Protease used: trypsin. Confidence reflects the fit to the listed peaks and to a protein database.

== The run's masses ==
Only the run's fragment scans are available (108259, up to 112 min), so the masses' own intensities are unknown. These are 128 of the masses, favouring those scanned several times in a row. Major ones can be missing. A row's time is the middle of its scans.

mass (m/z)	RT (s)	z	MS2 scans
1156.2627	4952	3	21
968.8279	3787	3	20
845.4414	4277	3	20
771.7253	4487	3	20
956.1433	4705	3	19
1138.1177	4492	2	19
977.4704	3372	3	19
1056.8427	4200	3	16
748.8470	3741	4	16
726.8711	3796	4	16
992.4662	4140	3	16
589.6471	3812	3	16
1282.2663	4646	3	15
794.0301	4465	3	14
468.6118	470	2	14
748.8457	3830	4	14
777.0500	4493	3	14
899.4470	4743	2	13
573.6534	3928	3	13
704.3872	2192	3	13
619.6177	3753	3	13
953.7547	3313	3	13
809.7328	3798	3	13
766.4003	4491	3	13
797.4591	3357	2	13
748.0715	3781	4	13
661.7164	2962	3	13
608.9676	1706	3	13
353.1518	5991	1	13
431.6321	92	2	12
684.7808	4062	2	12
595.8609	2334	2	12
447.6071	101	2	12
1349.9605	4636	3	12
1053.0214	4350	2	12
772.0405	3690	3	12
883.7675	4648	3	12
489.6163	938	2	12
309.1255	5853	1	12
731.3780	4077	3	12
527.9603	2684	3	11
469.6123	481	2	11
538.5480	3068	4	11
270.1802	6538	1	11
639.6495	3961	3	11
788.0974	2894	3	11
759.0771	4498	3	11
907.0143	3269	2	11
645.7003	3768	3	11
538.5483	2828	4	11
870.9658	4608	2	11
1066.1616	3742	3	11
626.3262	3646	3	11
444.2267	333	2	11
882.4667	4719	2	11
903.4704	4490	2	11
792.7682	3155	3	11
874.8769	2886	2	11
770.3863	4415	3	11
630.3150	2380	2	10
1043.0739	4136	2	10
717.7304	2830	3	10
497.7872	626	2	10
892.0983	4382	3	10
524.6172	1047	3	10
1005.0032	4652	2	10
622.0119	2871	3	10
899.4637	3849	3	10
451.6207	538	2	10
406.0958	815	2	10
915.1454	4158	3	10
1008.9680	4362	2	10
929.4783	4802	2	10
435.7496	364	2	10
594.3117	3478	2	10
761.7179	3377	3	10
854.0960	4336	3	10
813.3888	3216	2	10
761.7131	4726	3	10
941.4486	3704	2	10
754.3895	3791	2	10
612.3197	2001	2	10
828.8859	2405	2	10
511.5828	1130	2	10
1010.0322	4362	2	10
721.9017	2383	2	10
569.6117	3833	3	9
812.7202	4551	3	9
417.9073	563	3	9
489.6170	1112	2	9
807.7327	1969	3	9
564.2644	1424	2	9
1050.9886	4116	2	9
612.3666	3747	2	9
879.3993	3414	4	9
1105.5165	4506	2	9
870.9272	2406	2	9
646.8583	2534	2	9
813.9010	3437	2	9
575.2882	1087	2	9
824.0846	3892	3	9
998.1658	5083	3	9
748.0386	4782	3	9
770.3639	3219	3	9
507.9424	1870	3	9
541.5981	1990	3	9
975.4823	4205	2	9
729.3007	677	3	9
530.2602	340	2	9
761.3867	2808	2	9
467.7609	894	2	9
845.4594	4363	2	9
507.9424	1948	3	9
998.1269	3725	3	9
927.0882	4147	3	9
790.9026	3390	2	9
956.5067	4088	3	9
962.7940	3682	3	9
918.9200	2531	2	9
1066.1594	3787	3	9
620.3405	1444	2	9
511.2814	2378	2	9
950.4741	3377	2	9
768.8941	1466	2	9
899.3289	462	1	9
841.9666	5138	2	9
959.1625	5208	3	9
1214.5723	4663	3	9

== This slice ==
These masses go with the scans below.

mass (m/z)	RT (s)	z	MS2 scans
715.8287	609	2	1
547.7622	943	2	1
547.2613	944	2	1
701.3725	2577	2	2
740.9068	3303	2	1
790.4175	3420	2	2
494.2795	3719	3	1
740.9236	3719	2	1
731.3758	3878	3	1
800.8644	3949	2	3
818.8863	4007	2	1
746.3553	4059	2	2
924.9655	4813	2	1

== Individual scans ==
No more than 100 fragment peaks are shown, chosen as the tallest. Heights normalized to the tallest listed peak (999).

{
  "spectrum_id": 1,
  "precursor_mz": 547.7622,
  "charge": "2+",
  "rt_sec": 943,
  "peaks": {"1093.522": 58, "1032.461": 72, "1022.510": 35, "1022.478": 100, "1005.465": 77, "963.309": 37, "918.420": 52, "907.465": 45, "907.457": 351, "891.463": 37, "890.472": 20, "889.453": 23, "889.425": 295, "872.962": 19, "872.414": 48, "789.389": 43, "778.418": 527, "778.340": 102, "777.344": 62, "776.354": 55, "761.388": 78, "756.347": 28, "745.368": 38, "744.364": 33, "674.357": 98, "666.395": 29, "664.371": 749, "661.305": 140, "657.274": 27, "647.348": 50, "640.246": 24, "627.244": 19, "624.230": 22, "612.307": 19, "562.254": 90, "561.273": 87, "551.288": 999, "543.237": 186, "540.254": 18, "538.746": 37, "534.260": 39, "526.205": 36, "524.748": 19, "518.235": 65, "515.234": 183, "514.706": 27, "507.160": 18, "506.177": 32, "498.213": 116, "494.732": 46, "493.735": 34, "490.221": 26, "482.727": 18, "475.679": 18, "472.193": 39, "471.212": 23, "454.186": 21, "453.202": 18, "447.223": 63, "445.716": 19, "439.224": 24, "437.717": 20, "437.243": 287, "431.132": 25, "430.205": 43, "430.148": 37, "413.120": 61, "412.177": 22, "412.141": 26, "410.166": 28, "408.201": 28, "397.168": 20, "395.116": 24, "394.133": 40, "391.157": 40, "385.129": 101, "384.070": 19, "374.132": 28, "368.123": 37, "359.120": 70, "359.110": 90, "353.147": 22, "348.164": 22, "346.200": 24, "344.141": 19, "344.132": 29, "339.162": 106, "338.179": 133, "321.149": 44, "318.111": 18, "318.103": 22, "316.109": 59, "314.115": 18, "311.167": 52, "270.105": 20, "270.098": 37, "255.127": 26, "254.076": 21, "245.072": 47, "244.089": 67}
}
Fragment assignments: 244.089 = internal EN, 245.072 = internal DE, 316.109 = b3, 321.149 = y2-NH3, 338.179 = y2, 412.141 = b4-H2O, 413.120 = b4-NH3, 430.148 = b4, 437.243 = y3, 445.716 = y7-NH3 2+, 471.212 = internal ENLN, 526.205 = b5-NH3, 534.260 = y4-NH3, 538.746 = precursor-NH3 2+, 543.237 = b5, 551.288 = y4, 640.246 = b6-NH3, 647.348 = y5-NH3, 657.274 = b6, 664.371 = y5, 756.347 = b7, 761.388 = y6-NH3, 778.418 = y6, 889.453 = y7-H2O, 907.465 = y7, 1005.465 = y8-NH3, 1022.478 = y8, 1093.522 = precursor
Call: ADENLNVYR at M+1
Match probability: 99%
Competing matches: none in contention

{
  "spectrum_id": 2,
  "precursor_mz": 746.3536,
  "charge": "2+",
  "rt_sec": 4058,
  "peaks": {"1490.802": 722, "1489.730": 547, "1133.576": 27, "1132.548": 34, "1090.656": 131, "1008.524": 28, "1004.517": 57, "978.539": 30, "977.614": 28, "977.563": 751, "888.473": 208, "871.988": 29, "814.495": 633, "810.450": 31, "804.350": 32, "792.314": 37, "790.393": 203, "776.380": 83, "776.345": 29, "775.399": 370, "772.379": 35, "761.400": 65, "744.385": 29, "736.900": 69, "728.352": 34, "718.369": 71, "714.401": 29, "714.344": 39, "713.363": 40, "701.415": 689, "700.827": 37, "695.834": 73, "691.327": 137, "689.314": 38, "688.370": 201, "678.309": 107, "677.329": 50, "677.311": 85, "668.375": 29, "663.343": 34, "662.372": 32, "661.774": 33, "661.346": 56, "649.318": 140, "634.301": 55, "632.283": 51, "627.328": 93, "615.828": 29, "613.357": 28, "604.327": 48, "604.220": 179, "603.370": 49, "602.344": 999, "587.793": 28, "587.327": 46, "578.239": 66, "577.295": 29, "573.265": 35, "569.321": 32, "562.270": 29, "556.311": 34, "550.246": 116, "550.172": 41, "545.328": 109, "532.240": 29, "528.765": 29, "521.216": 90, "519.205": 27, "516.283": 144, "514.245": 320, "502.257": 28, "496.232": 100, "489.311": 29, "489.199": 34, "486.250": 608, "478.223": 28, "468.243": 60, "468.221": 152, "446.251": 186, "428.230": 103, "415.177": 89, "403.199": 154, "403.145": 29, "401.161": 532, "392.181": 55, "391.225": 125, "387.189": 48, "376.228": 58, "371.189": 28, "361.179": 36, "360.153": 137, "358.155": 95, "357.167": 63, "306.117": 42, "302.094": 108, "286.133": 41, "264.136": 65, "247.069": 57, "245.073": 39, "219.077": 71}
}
Fragment assignments: 219.077 = a2, 247.069 = b2, 360.153 = b3, 403.199 = y3, 489.199 = b4, 502.257 = y9 2+, 516.283 = y4, 587.327 = y5, 604.220 = b5, 688.370 = y6, 775.399 = y7, 776.345 = a7, 804.350 = b7, 888.473 = y8, 1132.548 = y10
Call: DMIEDISTALNNR
Match probability: 90%
Competing matches: none in contention

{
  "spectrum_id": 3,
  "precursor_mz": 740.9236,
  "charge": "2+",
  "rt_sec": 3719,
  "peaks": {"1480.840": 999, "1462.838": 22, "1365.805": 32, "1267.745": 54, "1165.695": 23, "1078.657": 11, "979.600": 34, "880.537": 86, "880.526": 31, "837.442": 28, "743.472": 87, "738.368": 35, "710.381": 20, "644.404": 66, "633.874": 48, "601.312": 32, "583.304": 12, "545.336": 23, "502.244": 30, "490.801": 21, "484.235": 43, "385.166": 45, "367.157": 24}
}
Fragment assignments: 385.166 = b4-H2O, 484.235 = b5-H2O, 502.244 = b5, 545.336 = y5, 583.304 = b6-H2O, 601.312 = b6, 633.874 = y12 2+, 644.404 = y6, 710.381 = a7, 738.368 = b7, 743.472 = y7, 837.442 = b8, 880.537 = y8, 979.600 = y9, 1078.657 = y10, 1165.695 = y11, 1365.805 = y13, 1480.840 = precursor
Call: DVTSVVHVVSVAIR
Match probability: 99%
Competing matches: none in contention

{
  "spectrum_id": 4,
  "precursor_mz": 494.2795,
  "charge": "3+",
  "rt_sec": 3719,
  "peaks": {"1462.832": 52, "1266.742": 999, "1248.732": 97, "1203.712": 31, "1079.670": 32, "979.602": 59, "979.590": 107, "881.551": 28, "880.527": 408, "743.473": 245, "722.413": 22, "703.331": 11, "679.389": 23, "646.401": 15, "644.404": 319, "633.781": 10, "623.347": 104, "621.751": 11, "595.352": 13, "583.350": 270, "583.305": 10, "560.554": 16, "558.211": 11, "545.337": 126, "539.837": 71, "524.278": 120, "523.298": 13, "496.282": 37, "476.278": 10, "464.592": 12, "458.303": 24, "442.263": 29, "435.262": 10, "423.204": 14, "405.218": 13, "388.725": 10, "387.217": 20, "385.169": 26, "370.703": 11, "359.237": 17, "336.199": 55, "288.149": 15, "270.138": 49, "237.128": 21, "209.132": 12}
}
The same neutral mass as scan 3, in a different charge state and at about the same time. Shared peaks include that scan's y5, y6, y7, y8 and y9.
Fragment assignments: 336.199 = internal VVH, 359.237 = y3, 385.169 = b4-H2O, 458.303 = y4, 539.837 = y10 2+, 545.337 = y5, 583.305 = b6-H2O, 583.350 = y11 2+, 644.404 = y6, 743.473 = y7, 880.527 = y8, 979.602 = y9, 1248.732 = y12-H2O, 1266.742 = y12
Call: DVTSVVHVVSVAIR
Match probability: 99%
Competing matches: none in contention

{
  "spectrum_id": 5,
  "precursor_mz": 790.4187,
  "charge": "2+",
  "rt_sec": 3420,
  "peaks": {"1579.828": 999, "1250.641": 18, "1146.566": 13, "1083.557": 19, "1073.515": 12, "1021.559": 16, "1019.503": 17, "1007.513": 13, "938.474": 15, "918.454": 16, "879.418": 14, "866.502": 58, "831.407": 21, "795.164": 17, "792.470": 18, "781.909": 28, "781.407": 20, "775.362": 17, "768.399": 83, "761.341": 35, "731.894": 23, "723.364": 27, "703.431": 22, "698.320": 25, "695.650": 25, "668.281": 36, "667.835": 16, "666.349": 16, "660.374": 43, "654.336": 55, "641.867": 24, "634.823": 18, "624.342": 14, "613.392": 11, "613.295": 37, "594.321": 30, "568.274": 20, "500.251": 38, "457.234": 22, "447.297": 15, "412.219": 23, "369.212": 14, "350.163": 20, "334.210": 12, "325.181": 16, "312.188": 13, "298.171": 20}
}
Fragment assignments: 312.188 = b3, 613.295 = b5, 634.823 = y10 2+, 703.431 = y6, 781.407 = precursor-H2O 2+, 781.909 = precursor-NH3 2+, 866.502 = y7, 1250.641 = y10-H2O, 1579.828 = precursor
Call: TPIWDTYKEIVSK
Match probability: 60%
Competing matches: none in contention

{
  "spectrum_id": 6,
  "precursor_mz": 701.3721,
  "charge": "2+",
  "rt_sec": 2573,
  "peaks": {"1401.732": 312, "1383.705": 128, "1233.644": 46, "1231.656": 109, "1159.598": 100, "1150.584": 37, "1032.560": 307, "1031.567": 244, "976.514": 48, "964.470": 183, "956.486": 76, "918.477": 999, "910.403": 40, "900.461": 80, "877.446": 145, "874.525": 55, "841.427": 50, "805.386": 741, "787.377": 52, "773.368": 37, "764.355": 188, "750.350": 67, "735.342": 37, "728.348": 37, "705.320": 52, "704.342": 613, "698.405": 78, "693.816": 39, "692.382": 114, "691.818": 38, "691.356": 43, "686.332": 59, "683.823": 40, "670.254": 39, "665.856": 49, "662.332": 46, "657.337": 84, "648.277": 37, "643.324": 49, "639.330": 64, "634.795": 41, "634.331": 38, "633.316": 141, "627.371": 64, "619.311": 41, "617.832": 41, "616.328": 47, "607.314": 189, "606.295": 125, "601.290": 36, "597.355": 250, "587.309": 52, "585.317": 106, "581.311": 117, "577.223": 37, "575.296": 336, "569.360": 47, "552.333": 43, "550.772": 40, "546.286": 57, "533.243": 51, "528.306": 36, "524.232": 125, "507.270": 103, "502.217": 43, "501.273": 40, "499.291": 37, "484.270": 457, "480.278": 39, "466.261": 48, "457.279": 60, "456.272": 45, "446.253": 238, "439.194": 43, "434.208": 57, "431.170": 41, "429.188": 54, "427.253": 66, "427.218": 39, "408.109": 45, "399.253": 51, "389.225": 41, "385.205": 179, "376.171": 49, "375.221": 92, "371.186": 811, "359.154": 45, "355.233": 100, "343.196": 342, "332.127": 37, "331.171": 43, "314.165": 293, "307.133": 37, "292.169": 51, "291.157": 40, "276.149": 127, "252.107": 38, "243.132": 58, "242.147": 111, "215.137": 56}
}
Fragment assignments: 215.137 = internal LT, 242.147 = b3, 243.132 = internal EI, 276.149 = y2, 343.196 = a4, 371.186 = b4, 375.221 = y3, 427.253 = internal AEIL, 446.253 = y4, 466.261 = b5-H2O, 484.270 = b5, 507.270 = y9-H2O 2+, 569.360 = a6, 575.296 = y5, 597.355 = b6, 607.314 = y11-H2O 2+, 616.328 = y11 2+, 657.337 = y12-NH3 2+, 665.856 = y12 2+, 686.332 = y6-H2O, 692.382 = precursor-H2O 2+, 698.405 = b7, 704.342 = y6, 787.377 = y7-H2O, 805.386 = y7, 900.461 = y8-H2O, 918.477 = y8, 956.486 = b9, 1031.567 = y9, 1231.656 = y11, 1401.732 = precursor
Call: AVAEILTEEAVEK
Match probability: 99%
Competing matches: none in contention

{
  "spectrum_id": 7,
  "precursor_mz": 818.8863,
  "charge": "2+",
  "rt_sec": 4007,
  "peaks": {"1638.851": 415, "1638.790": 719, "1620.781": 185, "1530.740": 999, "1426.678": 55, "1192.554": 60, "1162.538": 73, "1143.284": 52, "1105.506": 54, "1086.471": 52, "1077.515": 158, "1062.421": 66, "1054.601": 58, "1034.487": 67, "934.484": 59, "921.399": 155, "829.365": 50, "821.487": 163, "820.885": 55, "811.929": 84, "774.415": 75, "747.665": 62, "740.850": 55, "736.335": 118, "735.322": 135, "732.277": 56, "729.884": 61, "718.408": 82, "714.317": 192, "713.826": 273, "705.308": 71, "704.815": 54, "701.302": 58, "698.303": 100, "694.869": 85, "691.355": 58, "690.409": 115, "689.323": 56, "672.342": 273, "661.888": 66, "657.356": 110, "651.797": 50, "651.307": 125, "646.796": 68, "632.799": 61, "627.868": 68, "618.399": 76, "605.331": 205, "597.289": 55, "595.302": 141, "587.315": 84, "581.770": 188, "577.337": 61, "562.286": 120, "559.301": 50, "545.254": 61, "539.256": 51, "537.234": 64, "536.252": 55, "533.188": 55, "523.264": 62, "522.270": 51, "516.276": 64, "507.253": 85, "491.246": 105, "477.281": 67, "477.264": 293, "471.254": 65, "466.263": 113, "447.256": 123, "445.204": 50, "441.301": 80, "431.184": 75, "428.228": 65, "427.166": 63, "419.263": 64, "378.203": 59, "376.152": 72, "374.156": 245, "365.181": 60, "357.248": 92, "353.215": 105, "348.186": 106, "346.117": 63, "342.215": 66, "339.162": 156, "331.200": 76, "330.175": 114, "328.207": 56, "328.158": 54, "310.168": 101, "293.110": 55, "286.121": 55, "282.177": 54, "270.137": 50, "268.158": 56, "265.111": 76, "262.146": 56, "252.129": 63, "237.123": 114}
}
Fragment assignments: none made
Call: unassigned

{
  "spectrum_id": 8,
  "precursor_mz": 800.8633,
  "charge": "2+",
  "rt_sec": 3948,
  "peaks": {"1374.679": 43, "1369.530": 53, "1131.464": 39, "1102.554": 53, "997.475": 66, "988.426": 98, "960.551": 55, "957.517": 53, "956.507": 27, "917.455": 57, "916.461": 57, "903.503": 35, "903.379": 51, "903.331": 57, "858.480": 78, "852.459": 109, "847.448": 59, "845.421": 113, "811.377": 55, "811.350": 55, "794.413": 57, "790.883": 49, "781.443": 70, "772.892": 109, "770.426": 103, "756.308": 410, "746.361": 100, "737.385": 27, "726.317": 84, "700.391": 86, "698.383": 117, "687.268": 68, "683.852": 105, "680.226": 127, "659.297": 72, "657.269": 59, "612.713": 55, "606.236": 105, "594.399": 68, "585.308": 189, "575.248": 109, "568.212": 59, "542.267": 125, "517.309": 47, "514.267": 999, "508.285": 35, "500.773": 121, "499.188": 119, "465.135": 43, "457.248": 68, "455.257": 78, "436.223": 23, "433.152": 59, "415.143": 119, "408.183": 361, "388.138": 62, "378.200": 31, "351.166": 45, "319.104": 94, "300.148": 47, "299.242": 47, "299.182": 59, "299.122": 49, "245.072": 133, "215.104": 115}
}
Fragment assignments: 499.188 = b5, 514.267 = y5, 585.308 = y6, 698.383 = y7, 756.308 = b7, 845.421 = y8, 852.459 = y9-CH4SO, 903.331 = b8, 916.461 = y9, 1102.554 = y10
Call: [-17.0265]-QLGC[+57.0215]GWAM[+15.9949]LAPGNAR
Match probability: 90%
Competing matches: none in contention

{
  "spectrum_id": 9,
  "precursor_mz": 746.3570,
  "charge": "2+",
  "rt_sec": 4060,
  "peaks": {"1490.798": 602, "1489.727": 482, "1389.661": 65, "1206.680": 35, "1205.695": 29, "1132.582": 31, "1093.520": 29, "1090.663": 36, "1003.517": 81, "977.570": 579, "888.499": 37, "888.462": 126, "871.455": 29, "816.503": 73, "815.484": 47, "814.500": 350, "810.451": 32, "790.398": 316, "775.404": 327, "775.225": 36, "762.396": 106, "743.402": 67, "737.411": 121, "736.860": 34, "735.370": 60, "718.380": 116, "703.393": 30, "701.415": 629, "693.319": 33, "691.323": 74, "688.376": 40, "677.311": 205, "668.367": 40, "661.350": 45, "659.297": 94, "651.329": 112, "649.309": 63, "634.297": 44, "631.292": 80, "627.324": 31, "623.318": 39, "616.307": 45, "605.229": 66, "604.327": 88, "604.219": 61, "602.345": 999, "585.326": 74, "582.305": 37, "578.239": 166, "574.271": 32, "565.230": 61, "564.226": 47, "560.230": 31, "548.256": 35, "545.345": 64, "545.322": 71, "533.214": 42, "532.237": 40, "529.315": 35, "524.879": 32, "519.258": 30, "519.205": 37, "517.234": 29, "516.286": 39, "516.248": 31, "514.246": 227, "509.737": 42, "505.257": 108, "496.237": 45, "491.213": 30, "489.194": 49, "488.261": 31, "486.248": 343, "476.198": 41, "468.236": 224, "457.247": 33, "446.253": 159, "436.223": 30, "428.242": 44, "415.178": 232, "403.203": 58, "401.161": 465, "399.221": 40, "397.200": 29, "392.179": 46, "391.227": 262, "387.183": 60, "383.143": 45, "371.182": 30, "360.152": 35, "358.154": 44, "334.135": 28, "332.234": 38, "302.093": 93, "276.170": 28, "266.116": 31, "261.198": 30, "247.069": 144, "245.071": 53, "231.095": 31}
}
The same precursor as scan 2 and at about the same time. Shared peaks include scan 2's b3, b4, b5, y3, y4, y6 and y7.
Fragment assignments: 360.152 = b3, 403.203 = y3, 489.194 = b4, 516.286 = y4, 604.219 = b5, 623.318 = y11 2+, 688.376 = y6, 775.404 = y7, 871.455 = y8-NH3, 888.499 = y8, 1003.517 = y9, 1132.582 = y10
Call: DMIEDISTALNNR
Match probability: 90%
Competing matches: none in contention

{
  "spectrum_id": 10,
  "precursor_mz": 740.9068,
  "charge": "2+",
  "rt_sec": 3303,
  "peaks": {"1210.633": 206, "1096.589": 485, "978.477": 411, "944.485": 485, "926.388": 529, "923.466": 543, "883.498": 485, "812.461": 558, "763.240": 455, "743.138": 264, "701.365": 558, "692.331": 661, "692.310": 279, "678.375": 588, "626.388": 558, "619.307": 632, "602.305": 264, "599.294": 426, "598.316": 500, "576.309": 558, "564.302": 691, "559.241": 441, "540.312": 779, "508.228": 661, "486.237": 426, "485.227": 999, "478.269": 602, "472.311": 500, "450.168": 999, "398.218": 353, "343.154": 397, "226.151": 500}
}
Fragment assignments: 398.218 = y8-NH3 2+, 485.227 = b5, 598.316 = b6, 626.388 = y6, 812.461 = y8, 883.498 = y9
Call: AAIDNIAADPGILAR
Match probability: 85%
Competing matches: none in contention

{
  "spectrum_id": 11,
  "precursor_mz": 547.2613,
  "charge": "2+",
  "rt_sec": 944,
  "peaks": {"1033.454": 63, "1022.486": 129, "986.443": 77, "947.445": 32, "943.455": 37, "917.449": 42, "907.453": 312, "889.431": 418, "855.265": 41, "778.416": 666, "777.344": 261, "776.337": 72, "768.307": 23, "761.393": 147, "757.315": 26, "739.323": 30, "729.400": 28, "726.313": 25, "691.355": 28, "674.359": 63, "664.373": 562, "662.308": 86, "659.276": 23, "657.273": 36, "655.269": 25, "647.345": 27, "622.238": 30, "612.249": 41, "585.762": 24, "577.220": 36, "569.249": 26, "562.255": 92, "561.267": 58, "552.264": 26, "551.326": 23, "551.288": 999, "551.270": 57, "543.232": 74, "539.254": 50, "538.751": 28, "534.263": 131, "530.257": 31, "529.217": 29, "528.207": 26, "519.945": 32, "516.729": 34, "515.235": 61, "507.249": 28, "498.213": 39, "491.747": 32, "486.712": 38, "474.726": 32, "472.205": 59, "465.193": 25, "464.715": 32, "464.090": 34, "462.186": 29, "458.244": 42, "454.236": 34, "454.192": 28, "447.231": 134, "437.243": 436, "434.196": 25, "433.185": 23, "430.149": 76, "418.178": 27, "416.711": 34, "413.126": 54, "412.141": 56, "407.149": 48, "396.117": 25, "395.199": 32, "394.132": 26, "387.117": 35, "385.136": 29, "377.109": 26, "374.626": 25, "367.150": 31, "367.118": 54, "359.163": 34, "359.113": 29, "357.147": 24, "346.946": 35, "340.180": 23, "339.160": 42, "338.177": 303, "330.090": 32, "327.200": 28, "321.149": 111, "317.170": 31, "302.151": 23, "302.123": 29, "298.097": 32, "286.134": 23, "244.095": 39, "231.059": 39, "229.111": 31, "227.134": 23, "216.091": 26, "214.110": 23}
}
Fragment assignments: 298.097 = b3-H2O, 321.149 = y2-NH3, 327.200 = internal LNV, 338.177 = y2, 412.141 = b4-H2O, 413.126 = b4-NH3, 430.149 = b4, 437.243 = y3, 454.236 = y7 2+, 534.263 = y4-NH3, 538.751 = precursor-NH3 2+, 543.232 = b5, 551.288 = y4, 647.345 = y5-NH3, 657.273 = b6, 664.373 = y5, 739.323 = b7-NH3, 761.393 = y6-NH3, 778.416 = y6, 889.431 = y7-H2O, 907.453 = y7, 1022.486 = y8
Call: ADENLNVYR
Match probability: 99%
Competing matches: none in contention

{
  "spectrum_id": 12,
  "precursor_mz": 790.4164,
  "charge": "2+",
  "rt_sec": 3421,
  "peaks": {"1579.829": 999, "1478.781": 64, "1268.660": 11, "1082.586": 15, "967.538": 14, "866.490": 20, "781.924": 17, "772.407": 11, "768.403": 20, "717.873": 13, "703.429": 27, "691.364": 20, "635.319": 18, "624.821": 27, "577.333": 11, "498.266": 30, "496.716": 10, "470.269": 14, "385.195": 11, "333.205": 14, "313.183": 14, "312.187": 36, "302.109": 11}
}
Fragment assignments: 312.187 = b3, 333.205 = y3, 470.269 = a4, 498.266 = b4, 691.364 = y11 2+, 703.429 = y6, 866.490 = y7, 967.538 = y8, 1268.660 = y10, 1478.781 = y12, 1579.829 = precursor
Call: TPIWDTYKEIVSK
Match probability: 99%
Competing matches: none in contention

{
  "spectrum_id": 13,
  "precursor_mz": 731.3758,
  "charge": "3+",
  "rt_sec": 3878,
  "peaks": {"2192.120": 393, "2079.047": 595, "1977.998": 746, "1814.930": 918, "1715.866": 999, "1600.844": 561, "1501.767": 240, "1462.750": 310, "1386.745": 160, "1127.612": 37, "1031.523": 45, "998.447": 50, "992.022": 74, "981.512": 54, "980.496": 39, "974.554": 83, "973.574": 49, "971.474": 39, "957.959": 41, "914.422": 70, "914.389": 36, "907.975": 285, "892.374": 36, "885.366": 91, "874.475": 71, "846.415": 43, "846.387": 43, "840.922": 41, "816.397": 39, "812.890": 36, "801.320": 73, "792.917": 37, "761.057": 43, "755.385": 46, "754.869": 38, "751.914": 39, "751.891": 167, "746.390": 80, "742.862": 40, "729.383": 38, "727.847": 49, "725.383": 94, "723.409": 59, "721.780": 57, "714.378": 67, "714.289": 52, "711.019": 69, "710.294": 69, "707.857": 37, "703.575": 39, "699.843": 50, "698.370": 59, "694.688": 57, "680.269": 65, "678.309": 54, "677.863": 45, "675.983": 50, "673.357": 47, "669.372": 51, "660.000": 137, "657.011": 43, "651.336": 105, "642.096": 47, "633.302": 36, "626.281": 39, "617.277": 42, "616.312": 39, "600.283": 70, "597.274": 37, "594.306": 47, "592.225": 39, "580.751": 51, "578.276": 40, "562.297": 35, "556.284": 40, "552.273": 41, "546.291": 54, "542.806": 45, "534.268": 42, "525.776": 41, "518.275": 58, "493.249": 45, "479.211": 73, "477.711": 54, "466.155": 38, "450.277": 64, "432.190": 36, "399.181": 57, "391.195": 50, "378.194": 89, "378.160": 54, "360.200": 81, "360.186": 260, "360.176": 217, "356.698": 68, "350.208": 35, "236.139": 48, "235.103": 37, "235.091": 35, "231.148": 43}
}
Fragment assignments: 350.208 = a3, 360.186 = b3-H2O, 479.211 = internal TYVD, 518.275 = y4, 633.302 = y5, 660.000 = y17 3+, 673.357 = b6-H2O, 725.383 = precursor-H2O 3+, 746.390 = y6, 874.475 = y7, 907.975 = y16 2+, 980.496 = y17-H2O 2+, 1031.523 = y18-NH3 2+, 1386.745 = y12, 1501.767 = y13, 1600.844 = y14, 1715.866 = y15, 1814.930 = y16, 1977.998 = y17, 2079.047 = y18, 2192.120 = precursor
Call: ITYVDVDENGIVKLDELEK
Match probability: 99%
Competing matches: none in contention

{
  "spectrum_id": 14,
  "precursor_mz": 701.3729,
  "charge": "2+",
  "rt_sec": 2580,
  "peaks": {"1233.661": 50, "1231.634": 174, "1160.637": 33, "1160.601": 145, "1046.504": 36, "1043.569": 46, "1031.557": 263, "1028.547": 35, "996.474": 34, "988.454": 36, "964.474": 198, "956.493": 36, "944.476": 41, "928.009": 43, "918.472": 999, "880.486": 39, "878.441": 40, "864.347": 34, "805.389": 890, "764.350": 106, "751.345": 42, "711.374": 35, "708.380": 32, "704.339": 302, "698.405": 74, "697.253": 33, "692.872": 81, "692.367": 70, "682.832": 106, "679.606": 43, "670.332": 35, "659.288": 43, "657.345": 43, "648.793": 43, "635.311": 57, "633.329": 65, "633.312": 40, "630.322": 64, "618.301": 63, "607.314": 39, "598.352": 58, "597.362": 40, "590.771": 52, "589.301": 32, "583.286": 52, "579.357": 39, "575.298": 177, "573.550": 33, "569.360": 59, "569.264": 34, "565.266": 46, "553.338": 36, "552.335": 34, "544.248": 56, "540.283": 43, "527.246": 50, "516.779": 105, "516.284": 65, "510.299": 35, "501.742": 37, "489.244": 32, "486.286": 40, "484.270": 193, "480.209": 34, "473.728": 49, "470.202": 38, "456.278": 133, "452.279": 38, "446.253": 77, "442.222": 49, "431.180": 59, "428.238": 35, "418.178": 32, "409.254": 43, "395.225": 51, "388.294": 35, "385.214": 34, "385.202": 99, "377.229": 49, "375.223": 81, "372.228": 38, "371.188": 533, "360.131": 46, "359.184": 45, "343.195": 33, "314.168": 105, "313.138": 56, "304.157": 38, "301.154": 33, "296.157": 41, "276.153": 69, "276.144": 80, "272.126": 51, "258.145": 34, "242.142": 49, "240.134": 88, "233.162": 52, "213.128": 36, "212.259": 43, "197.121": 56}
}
The same precursor as scan 6 and at about the same time. Shared peaks include scan 6's y3, y4, y5, y6, y7, y8, y9 and y11.
Fragment assignments: 258.145 = y2-H2O, 276.153 = y2, 296.157 = internal AEI-H2O, 314.168 = internal AEI, 343.195 = a4, 371.188 = b4, 375.223 = y3, 446.253 = y4, 456.278 = a5, 484.270 = b5, 516.284 = y9 2+, 569.360 = a6, 575.298 = y5, 579.357 = b6-H2O, 597.362 = b6, 607.314 = y11-H2O 2+, 657.345 = y12-NH3 2+, 692.367 = precursor-H2O 2+, 692.872 = precursor-NH3 2+, 698.405 = b7, 704.339 = y6, 805.389 = y7, 918.472 = y8, 956.493 = b9, 1031.557 = y9, 1160.601 = y10, 1231.634 = y11
Call: AVAEILTEEAVEK
Match probability: 99%
Competing matches: none in contention

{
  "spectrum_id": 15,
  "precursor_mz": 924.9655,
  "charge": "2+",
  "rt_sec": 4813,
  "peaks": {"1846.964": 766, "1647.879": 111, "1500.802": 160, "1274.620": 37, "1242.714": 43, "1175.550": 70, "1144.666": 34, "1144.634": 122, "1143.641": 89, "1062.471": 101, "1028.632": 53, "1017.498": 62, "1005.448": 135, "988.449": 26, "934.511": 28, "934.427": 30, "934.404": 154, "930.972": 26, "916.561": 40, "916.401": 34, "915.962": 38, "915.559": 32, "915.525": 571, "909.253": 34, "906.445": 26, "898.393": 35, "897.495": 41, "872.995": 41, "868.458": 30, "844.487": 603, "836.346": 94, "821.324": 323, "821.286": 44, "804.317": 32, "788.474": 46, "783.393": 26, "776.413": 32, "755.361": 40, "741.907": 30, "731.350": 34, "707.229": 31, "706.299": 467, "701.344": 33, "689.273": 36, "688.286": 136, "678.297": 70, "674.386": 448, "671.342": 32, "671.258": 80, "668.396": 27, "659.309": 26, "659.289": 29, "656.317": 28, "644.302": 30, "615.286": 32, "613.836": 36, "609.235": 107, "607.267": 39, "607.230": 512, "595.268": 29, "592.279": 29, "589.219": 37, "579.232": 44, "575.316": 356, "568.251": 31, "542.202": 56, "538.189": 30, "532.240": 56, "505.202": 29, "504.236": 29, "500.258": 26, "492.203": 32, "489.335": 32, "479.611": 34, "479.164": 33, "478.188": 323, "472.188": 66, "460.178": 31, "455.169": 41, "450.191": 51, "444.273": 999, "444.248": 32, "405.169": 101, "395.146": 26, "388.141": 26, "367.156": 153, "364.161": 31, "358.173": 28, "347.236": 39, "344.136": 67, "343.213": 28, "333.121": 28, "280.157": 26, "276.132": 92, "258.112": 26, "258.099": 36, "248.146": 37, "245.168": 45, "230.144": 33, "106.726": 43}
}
Fragment assignments: 230.144 = y2-H2O, 276.132 = internal FQ, 444.273 = y4, 460.178 = b4-H2O, 478.188 = b4, 492.203 = internal SFQE, 575.316 = y5, 589.219 = b5-H2O, 607.230 = b5, 674.386 = y6, 688.286 = b6-H2O, 689.273 = b6-NH3, 706.299 = b6, 741.907 = y14-NH3 2+, 821.324 = b7, 844.487 = y8, 915.525 = y9, 915.962 = precursor-H2O 2+, 916.401 = b8-H2O, 934.404 = b8, 1005.448 = b9, 1028.632 = y10, 1062.471 = b10, 1143.641 = y11, 1175.550 = b11, 1242.714 = y12, 1274.620 = b12
Call: DSFQEVDIAGIVMPVTK
Match probability: 99%
Competing matches: none in contention

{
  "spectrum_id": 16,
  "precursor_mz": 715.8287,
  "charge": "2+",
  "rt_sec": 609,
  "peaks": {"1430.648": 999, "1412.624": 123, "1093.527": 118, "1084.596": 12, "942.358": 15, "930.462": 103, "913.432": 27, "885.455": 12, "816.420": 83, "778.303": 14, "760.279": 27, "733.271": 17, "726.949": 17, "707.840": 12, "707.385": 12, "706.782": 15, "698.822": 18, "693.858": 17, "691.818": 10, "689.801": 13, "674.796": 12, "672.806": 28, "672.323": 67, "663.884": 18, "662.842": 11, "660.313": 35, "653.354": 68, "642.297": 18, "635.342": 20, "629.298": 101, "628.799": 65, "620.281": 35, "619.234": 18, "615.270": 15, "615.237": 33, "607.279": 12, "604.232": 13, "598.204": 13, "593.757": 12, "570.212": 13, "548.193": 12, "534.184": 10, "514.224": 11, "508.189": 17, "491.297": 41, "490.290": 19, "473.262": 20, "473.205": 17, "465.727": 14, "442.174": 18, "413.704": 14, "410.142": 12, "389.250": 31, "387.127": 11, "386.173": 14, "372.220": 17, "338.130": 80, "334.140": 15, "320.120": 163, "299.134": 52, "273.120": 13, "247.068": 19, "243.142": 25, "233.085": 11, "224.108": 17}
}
Fragment assignments: 320.120 = b3-H2O, 338.130 = b3, 372.220 = y3-NH3, 389.250 = y3, 465.727 = y7 2+, 473.262 = y4-NH3, 490.290 = y4, 598.204 = b5-NH3, 615.237 = b5, 620.281 = y9-NH3 2+, 628.799 = y9 2+, 635.342 = y5-H2O, 653.354 = y5, 672.323 = y10 2+, 760.279 = b6-H2O, 778.303 = b6, 816.420 = y6, 913.432 = y7-NH3, 930.462 = y7, 1093.527 = y8, 1430.648 = precursor
Call: SSYYNYYTNKK
Match probability: 99%
Competing matches: none in contention

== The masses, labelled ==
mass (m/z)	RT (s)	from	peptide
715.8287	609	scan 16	SSYYNYYTNKK
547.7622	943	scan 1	ADENLNVYR at M+1
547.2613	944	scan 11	ADENLNVYR
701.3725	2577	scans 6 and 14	AVAEILTEEAVEK
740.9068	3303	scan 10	AAIDNIAADPGILAR
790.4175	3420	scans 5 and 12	TPIWDTYKEIVSK
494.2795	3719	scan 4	DVTSVVHVVSVAIR
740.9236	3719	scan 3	DVTSVVHVVSVAIR
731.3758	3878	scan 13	ITYVDVDENGIVKLDELEK
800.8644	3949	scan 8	[-17.0265]-QLGC[+57.0215]GWAM[+15.9949]LAPGNAR
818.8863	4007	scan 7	unknown
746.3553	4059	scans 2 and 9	DMIEDISTALNNR
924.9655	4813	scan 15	DSFQEVDIAGIVMPVTK